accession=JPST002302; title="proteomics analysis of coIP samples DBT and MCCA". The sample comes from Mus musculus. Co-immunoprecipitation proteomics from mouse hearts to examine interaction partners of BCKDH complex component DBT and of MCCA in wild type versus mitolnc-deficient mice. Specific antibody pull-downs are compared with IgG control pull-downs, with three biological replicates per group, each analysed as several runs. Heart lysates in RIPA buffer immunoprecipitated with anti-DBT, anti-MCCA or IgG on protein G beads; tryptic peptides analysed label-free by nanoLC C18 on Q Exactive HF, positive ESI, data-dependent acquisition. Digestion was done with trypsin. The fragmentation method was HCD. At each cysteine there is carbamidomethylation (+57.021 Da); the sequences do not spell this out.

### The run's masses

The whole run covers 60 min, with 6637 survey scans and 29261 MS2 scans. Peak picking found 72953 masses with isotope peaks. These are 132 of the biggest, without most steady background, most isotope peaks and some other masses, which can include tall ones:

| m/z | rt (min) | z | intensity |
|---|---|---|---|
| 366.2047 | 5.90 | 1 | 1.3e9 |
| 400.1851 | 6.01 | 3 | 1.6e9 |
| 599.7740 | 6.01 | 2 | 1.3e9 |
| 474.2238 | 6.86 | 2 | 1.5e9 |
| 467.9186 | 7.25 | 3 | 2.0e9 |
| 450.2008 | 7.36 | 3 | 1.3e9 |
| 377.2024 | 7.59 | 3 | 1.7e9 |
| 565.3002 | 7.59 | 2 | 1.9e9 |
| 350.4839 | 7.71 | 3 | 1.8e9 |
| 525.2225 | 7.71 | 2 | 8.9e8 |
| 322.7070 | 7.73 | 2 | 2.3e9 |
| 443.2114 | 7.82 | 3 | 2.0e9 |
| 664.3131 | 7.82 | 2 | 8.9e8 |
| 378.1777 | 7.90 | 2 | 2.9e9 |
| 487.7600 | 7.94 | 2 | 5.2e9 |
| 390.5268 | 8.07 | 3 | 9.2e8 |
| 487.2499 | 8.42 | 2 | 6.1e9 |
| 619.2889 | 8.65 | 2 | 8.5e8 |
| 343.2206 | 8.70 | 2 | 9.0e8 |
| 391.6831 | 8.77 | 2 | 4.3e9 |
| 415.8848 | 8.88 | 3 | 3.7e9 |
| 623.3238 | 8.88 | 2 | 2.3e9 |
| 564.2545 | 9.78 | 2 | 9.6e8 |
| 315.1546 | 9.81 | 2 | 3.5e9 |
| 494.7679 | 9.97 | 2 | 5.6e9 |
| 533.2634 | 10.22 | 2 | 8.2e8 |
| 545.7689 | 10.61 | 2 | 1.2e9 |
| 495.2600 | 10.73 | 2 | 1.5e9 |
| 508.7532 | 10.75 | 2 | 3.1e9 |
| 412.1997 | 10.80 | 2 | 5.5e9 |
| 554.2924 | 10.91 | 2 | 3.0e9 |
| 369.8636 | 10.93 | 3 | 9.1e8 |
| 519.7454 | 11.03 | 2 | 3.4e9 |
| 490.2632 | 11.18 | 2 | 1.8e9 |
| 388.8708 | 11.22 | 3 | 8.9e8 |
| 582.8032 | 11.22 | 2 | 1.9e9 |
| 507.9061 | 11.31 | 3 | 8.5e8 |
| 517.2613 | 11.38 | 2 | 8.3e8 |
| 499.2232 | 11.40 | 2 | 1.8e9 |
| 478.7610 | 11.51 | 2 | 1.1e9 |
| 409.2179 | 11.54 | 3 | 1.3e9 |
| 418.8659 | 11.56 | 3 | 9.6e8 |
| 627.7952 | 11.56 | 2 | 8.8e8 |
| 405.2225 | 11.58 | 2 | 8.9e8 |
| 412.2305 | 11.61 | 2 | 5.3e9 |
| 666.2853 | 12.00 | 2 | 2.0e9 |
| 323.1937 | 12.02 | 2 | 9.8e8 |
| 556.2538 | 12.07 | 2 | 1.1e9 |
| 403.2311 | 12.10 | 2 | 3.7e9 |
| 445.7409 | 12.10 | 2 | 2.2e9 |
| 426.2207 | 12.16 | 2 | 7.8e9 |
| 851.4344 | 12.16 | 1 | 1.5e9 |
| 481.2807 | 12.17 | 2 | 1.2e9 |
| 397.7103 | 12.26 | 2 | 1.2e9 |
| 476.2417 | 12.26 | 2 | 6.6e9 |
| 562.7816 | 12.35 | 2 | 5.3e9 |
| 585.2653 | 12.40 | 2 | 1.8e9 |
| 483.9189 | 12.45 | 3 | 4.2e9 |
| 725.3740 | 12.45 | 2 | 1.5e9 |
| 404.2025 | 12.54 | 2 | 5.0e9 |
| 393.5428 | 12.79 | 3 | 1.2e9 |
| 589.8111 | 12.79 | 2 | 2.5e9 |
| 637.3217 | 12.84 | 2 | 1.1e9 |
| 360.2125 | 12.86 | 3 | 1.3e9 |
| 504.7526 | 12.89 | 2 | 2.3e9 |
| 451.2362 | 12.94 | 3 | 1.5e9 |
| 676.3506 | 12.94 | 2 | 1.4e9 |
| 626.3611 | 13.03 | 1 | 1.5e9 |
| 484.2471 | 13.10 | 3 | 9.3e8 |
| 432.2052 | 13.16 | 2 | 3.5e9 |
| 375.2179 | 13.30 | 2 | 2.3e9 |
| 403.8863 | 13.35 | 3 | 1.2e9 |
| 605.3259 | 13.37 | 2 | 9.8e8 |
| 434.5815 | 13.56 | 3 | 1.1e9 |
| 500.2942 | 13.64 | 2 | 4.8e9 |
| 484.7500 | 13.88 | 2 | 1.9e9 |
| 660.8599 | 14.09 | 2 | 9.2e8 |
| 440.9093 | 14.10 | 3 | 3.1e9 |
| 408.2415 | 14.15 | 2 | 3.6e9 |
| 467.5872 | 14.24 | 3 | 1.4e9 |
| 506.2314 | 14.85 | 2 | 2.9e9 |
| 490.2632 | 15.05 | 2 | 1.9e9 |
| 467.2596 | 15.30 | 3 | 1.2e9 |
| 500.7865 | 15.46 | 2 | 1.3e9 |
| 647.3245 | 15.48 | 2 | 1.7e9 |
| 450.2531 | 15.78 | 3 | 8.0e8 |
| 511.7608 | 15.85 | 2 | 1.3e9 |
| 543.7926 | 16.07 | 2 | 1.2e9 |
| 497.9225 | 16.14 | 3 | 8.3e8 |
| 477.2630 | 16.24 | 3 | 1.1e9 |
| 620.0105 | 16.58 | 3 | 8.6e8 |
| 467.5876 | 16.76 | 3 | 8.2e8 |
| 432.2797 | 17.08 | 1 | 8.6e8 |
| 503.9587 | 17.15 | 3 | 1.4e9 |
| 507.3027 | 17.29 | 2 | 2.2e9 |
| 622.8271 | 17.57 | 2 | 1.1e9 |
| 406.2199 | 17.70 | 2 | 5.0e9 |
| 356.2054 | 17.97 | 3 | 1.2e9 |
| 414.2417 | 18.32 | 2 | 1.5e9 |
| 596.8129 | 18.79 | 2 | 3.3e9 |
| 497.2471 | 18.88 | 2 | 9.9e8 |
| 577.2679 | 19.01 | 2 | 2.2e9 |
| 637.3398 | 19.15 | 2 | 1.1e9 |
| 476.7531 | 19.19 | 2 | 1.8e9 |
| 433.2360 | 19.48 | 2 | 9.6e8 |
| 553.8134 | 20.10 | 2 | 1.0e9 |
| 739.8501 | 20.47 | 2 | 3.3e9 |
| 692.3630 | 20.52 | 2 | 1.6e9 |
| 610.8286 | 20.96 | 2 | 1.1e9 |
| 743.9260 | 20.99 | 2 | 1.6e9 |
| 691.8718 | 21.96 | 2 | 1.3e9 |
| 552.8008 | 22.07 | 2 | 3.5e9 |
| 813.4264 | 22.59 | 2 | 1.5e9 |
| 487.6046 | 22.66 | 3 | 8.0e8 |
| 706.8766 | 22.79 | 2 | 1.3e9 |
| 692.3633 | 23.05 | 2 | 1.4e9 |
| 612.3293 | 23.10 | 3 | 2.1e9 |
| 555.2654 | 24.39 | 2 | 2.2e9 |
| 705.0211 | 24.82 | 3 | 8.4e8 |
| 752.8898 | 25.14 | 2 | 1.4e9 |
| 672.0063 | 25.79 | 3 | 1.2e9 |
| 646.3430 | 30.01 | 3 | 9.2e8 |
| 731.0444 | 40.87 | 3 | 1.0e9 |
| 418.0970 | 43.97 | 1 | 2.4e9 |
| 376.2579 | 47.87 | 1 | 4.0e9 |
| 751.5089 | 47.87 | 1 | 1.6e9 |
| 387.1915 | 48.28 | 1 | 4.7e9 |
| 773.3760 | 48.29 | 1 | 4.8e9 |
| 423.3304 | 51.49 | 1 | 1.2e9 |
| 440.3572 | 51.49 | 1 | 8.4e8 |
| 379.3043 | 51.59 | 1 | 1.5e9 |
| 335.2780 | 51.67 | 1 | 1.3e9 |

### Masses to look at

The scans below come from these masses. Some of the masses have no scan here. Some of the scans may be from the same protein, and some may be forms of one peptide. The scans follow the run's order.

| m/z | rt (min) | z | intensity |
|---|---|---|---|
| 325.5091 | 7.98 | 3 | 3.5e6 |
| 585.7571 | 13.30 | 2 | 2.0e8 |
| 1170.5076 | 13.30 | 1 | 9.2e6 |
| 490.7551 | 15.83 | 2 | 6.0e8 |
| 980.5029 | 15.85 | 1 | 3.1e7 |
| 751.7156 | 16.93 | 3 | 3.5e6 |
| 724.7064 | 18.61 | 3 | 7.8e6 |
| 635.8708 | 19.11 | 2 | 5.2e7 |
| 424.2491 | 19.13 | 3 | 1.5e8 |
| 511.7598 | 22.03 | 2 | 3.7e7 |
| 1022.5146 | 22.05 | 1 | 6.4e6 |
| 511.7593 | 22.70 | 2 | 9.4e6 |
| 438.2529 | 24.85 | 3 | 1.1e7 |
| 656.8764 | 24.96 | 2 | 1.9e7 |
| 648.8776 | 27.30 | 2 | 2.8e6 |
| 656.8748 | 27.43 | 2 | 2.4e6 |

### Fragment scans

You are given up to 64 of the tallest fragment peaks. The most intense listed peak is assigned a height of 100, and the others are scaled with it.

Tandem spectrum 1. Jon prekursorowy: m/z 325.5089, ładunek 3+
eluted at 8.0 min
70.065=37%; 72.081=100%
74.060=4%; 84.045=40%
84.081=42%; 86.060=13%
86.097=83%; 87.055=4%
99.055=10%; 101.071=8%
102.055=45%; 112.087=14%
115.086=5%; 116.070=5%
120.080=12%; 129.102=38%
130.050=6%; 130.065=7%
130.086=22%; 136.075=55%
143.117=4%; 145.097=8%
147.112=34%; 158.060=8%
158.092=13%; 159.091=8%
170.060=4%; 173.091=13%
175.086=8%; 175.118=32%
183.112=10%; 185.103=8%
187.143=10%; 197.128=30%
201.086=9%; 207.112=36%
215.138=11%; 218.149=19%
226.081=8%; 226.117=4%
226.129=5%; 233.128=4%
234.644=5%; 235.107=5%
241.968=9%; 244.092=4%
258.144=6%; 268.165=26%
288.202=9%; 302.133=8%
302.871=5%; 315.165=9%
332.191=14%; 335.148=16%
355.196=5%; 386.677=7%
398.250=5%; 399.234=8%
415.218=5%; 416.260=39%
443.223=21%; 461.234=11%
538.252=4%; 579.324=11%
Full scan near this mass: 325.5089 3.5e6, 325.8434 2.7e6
Annotation:
Imm-V: 72.08
y1²⁺: 74.06
Imm-E-H2O: 84.05
Imm-K-NH3: 84.08
Imm-L/I: 86.10
Imm-N: 87.06
Imm-E: 102.06
y1-H2O: 129.10
y1-NH3: 130.09
y1: 147.11
a2: 187.14
b2-H2O: 197.13
b2: 215.14
y2: 218.15
b3-H2O: 268.17
internal-TAE: 302.13
y3-NH3: 315.17
y3: 332.19
b4: 415.22
y4-H2O: 443.22
y4: 461.23
Rank 1: LTAEVENAK, 0.99

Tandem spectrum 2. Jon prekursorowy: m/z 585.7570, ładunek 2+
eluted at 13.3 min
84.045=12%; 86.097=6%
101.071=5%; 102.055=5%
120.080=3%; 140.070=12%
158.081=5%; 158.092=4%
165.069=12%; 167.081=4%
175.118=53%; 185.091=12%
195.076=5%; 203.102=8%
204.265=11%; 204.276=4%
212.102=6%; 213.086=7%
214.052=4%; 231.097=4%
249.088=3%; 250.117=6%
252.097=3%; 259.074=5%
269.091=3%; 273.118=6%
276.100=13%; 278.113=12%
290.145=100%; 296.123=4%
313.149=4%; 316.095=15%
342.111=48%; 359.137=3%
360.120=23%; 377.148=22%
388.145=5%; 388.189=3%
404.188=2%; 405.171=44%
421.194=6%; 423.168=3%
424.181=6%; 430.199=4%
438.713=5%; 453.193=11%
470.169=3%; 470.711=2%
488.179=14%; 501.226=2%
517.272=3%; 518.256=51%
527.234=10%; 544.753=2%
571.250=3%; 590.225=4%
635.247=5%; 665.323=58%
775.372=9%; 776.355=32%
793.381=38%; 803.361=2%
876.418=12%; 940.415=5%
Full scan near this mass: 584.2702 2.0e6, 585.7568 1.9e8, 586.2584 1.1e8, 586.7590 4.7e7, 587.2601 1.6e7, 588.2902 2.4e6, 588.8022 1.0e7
Annotation:
Imm-E-H2O: 84.05
Imm-L/I: 86.10
Imm-Q: 101.07
a1: 102.06
Imm-F: 120.08
y1-NH3: 158.09
y1: 175.12
a2: 203.10
b2-H2O: 213.09
b2: 231.10
internal-TM(ox): 249.09
y2-NH3: 273.12
internal-M(ox)Q: 276.10
y2: 290.15
internal-TM(ox)Q-H2O: 359.14
b3-H2O: 360.12
internal-TM(ox)Q: 377.15
y3-NH3: 388.15
y6-H2O²⁺: 388.19
y3: 405.17
internal-M(ox)QF: 423.17
y7-CH4SO²⁺: 438.71
y7²⁺: 470.71
b4-H2O: 488.18
y4-NH3: 501.23
y4: 518.26
b5-H2O: 635.25
y5: 665.32
y6-H2O: 775.37
y6-NH3: 776.36
y6: 793.38
y7-CH4SO: 876.42
y7: 940.42
Rank 1: ETM(ox)QFLN(deam)DR, 0.99

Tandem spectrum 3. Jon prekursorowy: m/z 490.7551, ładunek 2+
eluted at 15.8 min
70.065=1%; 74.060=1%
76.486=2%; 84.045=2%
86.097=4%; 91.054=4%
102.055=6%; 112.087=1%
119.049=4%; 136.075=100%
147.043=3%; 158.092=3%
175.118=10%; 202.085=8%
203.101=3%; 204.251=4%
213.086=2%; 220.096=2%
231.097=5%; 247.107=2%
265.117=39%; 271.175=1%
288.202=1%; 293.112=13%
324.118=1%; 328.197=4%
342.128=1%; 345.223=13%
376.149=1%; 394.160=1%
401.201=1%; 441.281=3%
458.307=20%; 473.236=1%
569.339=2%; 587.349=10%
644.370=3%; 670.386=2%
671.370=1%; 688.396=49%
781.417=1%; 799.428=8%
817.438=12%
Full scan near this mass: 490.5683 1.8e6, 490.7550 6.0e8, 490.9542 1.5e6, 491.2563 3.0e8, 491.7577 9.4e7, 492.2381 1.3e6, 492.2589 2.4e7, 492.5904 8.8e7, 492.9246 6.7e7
Annotation:
Imm-T: 74.06
Imm-E-H2O: 84.05
Imm-L/I: 86.10
Imm-E: 102.06
Imm-R-NH3: 112.09
Imm-Y: 136.08
y1-NH3: 158.09
y1: 175.12
internal-ET-CO: 203.10
internal-ET-H2O: 213.09
internal-ET: 231.10
a2: 265.12
y2-NH3: 271.18
y2: 288.20
b2: 293.11
y3-NH3: 328.20
y3: 345.22
b3-H2O: 376.15
b3: 394.16
internal-TELG: 401.20
y4-NH3: 441.28
y4: 458.31
y5-H2O: 569.34
y5: 587.35
y6-H2O: 670.39
y6-NH3: 671.37
y6: 688.40
y7-H2O: 799.43
y7: 817.44
Rank 1: YETELGLR, 0.99

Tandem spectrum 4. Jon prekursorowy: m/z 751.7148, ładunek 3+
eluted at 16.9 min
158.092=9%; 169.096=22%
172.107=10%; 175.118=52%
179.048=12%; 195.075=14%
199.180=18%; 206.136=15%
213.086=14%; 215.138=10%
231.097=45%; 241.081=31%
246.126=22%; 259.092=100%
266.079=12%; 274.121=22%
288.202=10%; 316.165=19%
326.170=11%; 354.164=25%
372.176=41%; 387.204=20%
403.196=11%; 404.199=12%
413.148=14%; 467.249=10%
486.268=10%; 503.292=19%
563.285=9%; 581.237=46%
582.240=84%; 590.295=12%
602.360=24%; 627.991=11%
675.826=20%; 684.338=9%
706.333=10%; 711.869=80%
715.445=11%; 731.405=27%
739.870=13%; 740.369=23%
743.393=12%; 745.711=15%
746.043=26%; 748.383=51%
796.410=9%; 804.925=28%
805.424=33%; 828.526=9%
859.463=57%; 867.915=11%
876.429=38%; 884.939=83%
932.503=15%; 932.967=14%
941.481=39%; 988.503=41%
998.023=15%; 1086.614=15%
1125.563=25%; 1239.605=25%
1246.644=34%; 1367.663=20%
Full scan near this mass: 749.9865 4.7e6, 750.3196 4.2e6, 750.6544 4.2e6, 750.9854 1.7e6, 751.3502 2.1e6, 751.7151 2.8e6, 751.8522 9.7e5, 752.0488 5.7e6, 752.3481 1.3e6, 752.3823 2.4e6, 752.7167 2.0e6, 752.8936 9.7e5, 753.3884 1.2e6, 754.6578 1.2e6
Annotation:
y1-NH3: 158.09
y1: 175.12
internal-TL: 215.14
a2: 231.10
b2-H2O: 241.08
internal-LC-CO: 246.13
b2: 259.09
internal-LC: 274.12
y2: 288.20
b3-H2O: 354.16
b3: 372.18
internal-LLC: 387.20
b4-H2O: 467.25
y4-NH3: 486.27
y4: 503.29
y9²⁺: 563.29
y5: 602.36
y15³⁺: 627.99
y11-NH3²⁺: 675.83
y11²⁺: 684.34
y6: 731.41
y12-NH3²⁺: 739.87
b6-H2O: 740.37
parent-H2O³⁺: 745.71
parent-NH3³⁺: 746.04
y12²⁺: 748.38
y13-NH3²⁺: 796.41
y13²⁺: 804.93
y13²⁺ M+1: 805.42
y7: 859.46
y14-NH3²⁺: 876.43
y14²⁺: 884.94
y15-NH3²⁺: 932.97
y15²⁺: 941.48
y8: 988.50
y16²⁺: 998.02
y9: 1125.56
y10: 1239.61
y11: 1367.66
Rank 1: EELLCLKQNHEQEVNTLR, 0.50; alternatively EELICLKQNHEQEVNTLR, 0.50

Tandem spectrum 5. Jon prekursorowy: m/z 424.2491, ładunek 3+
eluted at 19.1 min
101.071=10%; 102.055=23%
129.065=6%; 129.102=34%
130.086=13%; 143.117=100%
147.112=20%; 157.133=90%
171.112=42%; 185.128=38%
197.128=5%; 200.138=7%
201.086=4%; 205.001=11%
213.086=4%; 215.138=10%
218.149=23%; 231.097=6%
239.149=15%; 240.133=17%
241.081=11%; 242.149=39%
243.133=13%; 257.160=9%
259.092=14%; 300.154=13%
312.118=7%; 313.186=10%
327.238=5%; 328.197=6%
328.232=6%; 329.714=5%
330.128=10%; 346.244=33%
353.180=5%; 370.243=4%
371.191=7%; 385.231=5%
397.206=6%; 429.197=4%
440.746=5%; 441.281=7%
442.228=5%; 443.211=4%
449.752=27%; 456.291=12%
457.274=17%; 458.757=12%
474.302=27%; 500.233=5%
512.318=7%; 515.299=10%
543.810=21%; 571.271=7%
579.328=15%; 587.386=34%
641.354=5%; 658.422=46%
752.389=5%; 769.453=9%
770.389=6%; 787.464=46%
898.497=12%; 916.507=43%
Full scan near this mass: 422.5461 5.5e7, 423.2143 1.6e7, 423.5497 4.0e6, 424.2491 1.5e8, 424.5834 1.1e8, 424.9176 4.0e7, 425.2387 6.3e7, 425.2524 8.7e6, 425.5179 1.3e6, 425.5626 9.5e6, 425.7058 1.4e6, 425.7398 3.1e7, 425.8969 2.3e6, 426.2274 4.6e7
Annotation:
Imm-Q: 101.07
Imm-E: 102.06
internal-AG: 129.07
y1-H2O: 129.10
y1-NH3: 130.09
internal-GL-CO: 143.12
y1: 147.11
a2: 157.13
internal-GL: 171.11
b2: 185.13
y2-H2O: 200.14
internal-EA: 201.09
internal-LE-CO: 215.14
y2: 218.15
internal-EE-CO: 231.10
internal-EE-H2O: 241.08
b3: 242.15
internal-LE: 243.13
internal-QK: 257.16
internal-EE: 259.09
internal-GLE: 300.15
internal-EEA-H2O: 312.12
internal-ALQ: 313.19
internal-QKA: 328.20
y3-H2O: 328.23
y6²⁺: 329.71
internal-EEA: 330.13
y3: 346.24
internal-LQK: 370.24
internal-AGLE: 371.19
y7-H2O²⁺: 385.23
internal-GLEE: 429.20
internal-ALQK: 441.28
internal-EALQ: 442.23
internal-LEEA: 443.21
y8-H2O²⁺: 449.75
y4-H2O: 456.29
y4-NH3: 457.27
y8²⁺: 458.76
y4: 474.30
y9²⁺: 515.30
y10²⁺: 543.81
y11²⁺: 579.33
y5: 587.39
y6: 658.42
y7-H2O: 769.45
y7: 787.46
y8-H2O: 898.50
y8: 916.51
Rank 1: LAGLEEALQKAK, 0.99

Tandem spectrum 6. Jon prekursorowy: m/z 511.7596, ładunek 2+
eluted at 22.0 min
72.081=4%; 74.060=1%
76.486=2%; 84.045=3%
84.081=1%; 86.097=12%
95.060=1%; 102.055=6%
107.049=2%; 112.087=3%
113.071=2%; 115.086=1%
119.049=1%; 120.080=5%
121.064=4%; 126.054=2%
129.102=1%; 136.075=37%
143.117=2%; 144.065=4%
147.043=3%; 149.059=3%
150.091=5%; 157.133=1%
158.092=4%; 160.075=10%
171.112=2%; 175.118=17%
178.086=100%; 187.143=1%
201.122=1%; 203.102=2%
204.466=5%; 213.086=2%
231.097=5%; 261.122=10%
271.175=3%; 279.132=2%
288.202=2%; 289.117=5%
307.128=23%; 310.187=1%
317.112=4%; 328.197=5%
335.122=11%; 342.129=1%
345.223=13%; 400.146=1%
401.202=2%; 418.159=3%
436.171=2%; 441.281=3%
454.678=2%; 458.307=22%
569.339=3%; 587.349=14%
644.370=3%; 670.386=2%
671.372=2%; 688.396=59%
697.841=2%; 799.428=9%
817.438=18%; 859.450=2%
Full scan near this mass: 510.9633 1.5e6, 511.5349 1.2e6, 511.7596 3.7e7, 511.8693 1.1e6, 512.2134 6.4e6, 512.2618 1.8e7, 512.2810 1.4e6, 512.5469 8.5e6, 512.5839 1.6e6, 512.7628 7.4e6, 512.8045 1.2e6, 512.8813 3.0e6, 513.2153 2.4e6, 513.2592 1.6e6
Compared with scan 3, the neutral mass is about 42.01 Da heavier. Shared peaks include scan 3's y1, y2, y3, y4, y5, y6 and y7. Shifted by that mass: that scan's b2 to 335.12, b3 to 436.17.
Annotation:
Imm-T: 74.06
Imm-E-H2O: 84.05
Imm-L/I: 86.10
Imm-E: 102.06
Imm-R-NH3: 112.09
Imm-Y: 136.08
internal-LG-CO: 143.12
y1-NH3: 158.09
internal-LG: 171.11
y1: 175.12
a1: 178.09
internal-ET-CO: 203.10
internal-ET-H2O: 213.09
internal-ET: 231.10
y2-NH3: 271.18
y2: 288.20
a2: 307.13
b2-H2O: 317.11
y3-NH3: 328.20
b2: 335.12
y3: 345.22
internal-TELG: 401.20
b3-H2O: 418.16
b3: 436.17
y4-NH3: 441.28
y4: 458.31
y5-H2O: 569.34
y5: 587.35
y6-H2O: 670.39
y6-NH3: 671.37
y6: 688.40
y7-H2O: 799.43
y7: 817.44
Rank 1: (ac)-YETELGLR, 0.85

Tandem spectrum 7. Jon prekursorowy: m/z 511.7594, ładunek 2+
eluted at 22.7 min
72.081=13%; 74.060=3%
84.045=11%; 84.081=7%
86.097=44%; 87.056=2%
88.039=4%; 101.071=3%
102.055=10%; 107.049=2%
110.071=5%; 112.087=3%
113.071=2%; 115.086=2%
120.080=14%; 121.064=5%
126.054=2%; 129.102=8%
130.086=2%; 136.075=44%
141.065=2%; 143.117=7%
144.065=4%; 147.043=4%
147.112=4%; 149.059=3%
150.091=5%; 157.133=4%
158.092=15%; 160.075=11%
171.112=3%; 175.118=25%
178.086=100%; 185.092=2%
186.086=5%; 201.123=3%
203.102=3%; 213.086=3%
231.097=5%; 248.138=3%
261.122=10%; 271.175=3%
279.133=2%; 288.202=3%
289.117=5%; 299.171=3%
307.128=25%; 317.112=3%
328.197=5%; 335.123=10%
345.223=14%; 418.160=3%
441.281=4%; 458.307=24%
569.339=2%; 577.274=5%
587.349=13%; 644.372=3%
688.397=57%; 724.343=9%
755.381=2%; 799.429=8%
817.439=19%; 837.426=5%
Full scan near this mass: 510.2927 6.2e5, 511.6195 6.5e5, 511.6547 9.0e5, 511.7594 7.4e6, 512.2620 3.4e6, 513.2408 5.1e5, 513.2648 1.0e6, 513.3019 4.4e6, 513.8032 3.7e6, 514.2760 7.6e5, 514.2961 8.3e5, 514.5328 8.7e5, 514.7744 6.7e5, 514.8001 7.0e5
The same precursor as scan 6. Shared peaks include that scan's b2, y1, y2, y3, y4, y5, y6 and y7.
Annotation:
Imm-T: 74.06
Imm-E-H2O: 84.05
Imm-L/I: 86.10
Imm-E: 102.06
Imm-R-NH3: 112.09
Imm-Y: 136.08
internal-LG-CO: 143.12
y1-NH3: 158.09
internal-LG: 171.11
y1: 175.12
a1: 178.09
internal-ET-CO: 203.10
internal-ET-H2O: 213.09
internal-ET: 231.10
y2-NH3: 271.18
y2: 288.20
a2: 307.13
b2-H2O: 317.11
y3-NH3: 328.20
b2: 335.12
y3: 345.22
b3-H2O: 418.16
y4-NH3: 441.28
y4: 458.31
y5-H2O: 569.34
y5: 587.35
y6: 688.40
y7-H2O: 799.43
y7: 817.44
Rank 1: (ac)-YETELGLR, 0.90

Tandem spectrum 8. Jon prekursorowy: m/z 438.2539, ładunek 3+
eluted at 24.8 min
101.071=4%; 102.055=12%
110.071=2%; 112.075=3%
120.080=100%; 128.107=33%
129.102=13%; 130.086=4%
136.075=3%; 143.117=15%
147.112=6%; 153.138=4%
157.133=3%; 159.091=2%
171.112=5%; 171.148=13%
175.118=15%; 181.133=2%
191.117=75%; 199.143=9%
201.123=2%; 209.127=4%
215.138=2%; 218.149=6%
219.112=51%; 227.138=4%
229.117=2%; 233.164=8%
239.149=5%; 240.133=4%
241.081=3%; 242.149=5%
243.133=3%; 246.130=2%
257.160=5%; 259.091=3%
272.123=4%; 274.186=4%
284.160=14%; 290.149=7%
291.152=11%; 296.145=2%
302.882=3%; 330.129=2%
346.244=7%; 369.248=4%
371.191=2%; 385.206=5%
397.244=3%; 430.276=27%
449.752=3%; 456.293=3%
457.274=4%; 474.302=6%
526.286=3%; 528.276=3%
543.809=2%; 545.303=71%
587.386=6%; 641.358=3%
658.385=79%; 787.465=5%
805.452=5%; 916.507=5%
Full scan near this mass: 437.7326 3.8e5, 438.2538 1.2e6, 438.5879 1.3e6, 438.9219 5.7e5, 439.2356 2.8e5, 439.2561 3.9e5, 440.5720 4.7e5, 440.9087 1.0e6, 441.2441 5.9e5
Compared with scan 5, the neutral mass is about 42.01 Da heavier. The peaks in common include scan 5's y1, y2, y3, y4, y5, y7, y8 and y10²⁺. Shifted by that mass: scan 5's b2 to 227.14, b3 to 284.16.
Annotation:
Imm-Q: 101.07
Imm-E: 102.06
a1: 128.11
y1-H2O: 129.10
y1-NH3: 130.09
y1: 147.11
a2: 199.14
y2-NH3: 201.12
b2-H2O: 209.13
y2: 218.15
b2: 227.14
b3: 284.16
y3: 346.24
a4: 369.25
b4: 397.24
y8-H2O²⁺: 449.75
y4-H2O: 456.29
y4-NH3: 457.27
y4: 474.30
b5: 526.29
y10²⁺: 543.81
y5: 587.39
y7: 787.47
y8: 916.51
Rank 1: (ac)-LAGLEEALQKAK, 0.70

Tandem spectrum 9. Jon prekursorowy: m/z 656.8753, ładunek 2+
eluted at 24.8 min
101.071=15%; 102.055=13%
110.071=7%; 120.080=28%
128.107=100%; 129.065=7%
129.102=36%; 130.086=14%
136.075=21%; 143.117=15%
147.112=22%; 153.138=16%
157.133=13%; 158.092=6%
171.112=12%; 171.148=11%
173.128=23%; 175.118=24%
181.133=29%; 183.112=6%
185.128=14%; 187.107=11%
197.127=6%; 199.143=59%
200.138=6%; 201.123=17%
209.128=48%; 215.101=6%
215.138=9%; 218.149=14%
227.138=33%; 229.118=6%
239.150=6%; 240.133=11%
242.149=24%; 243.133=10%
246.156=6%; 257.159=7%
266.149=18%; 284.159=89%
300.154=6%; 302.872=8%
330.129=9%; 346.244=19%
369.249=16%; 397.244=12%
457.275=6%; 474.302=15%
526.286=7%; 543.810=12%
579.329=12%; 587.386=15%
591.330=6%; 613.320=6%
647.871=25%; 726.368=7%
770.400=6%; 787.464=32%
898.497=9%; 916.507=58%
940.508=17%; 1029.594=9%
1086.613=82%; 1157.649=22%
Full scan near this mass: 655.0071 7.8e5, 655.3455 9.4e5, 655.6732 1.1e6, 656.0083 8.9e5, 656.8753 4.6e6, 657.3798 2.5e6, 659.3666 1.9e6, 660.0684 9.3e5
Compared with scan 5, the neutral mass is about 42.01 Da heavier. Recurring here: that scan's y2, y3, y4, y5, y7, y8, y10²⁺ and y11²⁺. Shifted by that mass: scan 5's b2 to 227.14, b3 to 284.16.
Annotation:
Imm-Q: 101.07
Imm-E: 102.06
a1: 128.11
internal-AG: 129.07
y1-H2O: 129.10
y1-NH3: 130.09
internal-GL-CO: 143.12
y1: 147.11
internal-AL-CO: 157.13
internal-GL: 171.11
internal-AL: 185.13
a2: 199.14
y2-H2O: 200.14
y2-NH3: 201.12
b2-H2O: 209.13
internal-LE-CO: 215.14
y2: 218.15
b2: 227.14
internal-LQ: 242.15
internal-LE: 243.13
internal-QK: 257.16
b3-H2O: 266.15
b3: 284.16
internal-GLE: 300.15
internal-EEA: 330.13
y3: 346.24
a4: 369.25
b4: 397.24
y4-NH3: 457.28
y4: 474.30
b5: 526.29
y10²⁺: 543.81
y11²⁺: 579.33
y5: 587.39
parent-H2O²⁺: 647.87
b7: 726.37
y7: 787.46
y8-H2O: 898.50
y8: 916.51
y9: 1029.59
y10: 1086.61
y11: 1157.65
Rank 1: (ac)-LAGLEEALQKAK, 0.90

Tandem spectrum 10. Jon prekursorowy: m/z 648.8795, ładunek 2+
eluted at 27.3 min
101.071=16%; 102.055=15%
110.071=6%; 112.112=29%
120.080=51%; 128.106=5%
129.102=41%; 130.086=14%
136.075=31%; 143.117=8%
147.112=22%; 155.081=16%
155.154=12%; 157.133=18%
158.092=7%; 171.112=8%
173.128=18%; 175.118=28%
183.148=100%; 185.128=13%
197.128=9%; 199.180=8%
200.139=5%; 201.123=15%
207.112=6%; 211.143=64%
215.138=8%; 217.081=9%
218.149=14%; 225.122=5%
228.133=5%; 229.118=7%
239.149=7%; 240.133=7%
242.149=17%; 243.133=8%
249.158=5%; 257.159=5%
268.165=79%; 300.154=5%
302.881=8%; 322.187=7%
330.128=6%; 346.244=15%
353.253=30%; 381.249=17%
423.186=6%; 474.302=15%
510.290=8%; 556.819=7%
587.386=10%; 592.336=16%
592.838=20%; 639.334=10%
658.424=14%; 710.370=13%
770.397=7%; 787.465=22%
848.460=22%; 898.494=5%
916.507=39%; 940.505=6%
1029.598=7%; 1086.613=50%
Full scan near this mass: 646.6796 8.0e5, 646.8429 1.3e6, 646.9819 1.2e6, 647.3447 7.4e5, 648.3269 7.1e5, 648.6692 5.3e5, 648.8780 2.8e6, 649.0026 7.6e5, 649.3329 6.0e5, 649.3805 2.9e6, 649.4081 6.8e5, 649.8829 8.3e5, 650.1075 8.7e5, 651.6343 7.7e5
Against scan 5, this peptide measures about 26.02 Da heavier. Shared peaks include scan 5's y1, y2, y3, y4, y5, y6, y7 and y8. Shifted by that mass: scan 5's b2 to 211.14, b3 to 268.17.
Annotation:
Imm-Q: 101.07
Imm-E: 102.06
a1: 112.11
y1-H2O: 129.10
y1-NH3: 130.09
internal-GL-CO: 143.12
y1: 147.11
internal-AL-CO: 157.13
internal-GL: 171.11
a2: 183.15
internal-AL: 185.13
y2-H2O: 200.14
y2-NH3: 201.12
b2: 211.14
internal-LE-CO: 215.14
y2: 218.15
internal-LE-H2O: 225.12
internal-LQ: 242.15
internal-LE: 243.13
internal-QK: 257.16
b3: 268.17
internal-GLE: 300.15
internal-EEA: 330.13
y3: 346.24
a4: 353.25
b4: 381.25
y4: 474.30
b5: 510.29
y5: 587.39
b6: 639.33
y6: 658.42
b7: 710.37
y7: 787.47
y8-H2O: 898.49
y8: 916.51
y9: 1029.60
y10: 1086.61
Rank 1: (+26)-LAGLEEALQKAK, 0.80

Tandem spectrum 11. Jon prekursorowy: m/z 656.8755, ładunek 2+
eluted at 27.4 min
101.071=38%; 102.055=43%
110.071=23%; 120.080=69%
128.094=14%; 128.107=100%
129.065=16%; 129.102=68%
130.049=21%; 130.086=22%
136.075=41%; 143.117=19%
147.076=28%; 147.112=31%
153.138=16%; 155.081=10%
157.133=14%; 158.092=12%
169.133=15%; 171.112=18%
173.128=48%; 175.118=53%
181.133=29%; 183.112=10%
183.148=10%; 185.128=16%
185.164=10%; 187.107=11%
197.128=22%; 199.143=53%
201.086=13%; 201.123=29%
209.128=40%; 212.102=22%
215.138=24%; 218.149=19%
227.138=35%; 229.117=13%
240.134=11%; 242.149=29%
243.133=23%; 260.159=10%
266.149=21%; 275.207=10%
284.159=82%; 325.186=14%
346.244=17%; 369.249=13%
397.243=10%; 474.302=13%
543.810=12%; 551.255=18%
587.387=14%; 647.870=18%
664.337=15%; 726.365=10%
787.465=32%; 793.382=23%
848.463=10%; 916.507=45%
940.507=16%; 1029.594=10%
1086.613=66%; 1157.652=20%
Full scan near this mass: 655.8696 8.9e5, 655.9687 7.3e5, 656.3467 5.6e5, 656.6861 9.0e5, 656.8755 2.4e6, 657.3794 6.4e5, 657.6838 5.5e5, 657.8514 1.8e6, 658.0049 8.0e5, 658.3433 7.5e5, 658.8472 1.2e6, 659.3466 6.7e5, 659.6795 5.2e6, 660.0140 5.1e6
Same precursor as scan 9, but 3 min later. Shared peaks include that scan's y4, y5, y7, y8, y9, y10, y10²⁺ and y11.
Annotation:
Imm-Q: 101.07
Imm-E: 102.06
a1: 128.11
internal-AG: 129.07
y1-H2O: 129.10
y1-NH3: 130.09
internal-GL-CO: 143.12
y1: 147.11
internal-AL-CO: 157.13
internal-GL: 171.11
internal-AL: 185.13
a2: 199.14
internal-EA: 201.09
y2-NH3: 201.12
b2-H2O: 209.13
internal-LE-CO: 215.14
y2: 218.15
b2: 227.14
internal-LQ: 242.15
internal-LE: 243.13
b3-H2O: 266.15
b3: 284.16
y3: 346.24
a4: 369.25
b4: 397.24
y4: 474.30
y10²⁺: 543.81
y5: 587.39
parent-H2O²⁺: 647.87
b7: 726.37
y7: 787.47
y8: 916.51
y9: 1029.59
y10: 1086.61
y11: 1157.65
Rank 1: (ac)-LAGLEEALQKAK, 0.80

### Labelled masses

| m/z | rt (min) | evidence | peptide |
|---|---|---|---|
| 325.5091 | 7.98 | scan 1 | LTAEVENAK |
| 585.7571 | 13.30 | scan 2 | ETM(ox)QFLN(deam)DR |
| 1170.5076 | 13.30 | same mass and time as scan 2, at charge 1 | ETM(ox)QFLN(deam)DR |
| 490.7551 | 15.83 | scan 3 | YETELGLR |
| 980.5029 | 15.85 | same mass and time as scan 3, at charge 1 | YETELGLR |
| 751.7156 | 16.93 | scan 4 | EELLCLKQNHEQEVNTLR (I or L uncertain) |
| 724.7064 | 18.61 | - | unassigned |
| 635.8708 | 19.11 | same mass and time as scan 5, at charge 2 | LAGLEEALQKAK |
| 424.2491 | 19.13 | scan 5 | LAGLEEALQKAK |
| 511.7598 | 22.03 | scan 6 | (ac)-YETELGLR |
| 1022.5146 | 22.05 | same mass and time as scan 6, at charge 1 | (ac)-YETELGLR |
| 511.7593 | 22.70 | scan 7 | (ac)-YETELGLR |
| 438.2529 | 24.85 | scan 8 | (ac)-LAGLEEALQKAK (uncertain) |
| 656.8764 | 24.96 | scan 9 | (ac)-LAGLEEALQKAK |
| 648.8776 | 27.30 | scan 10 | (+26)-LAGLEEALQKAK (uncertain) |
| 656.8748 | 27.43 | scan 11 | (ac)-LAGLEEALQKAK (uncertain) |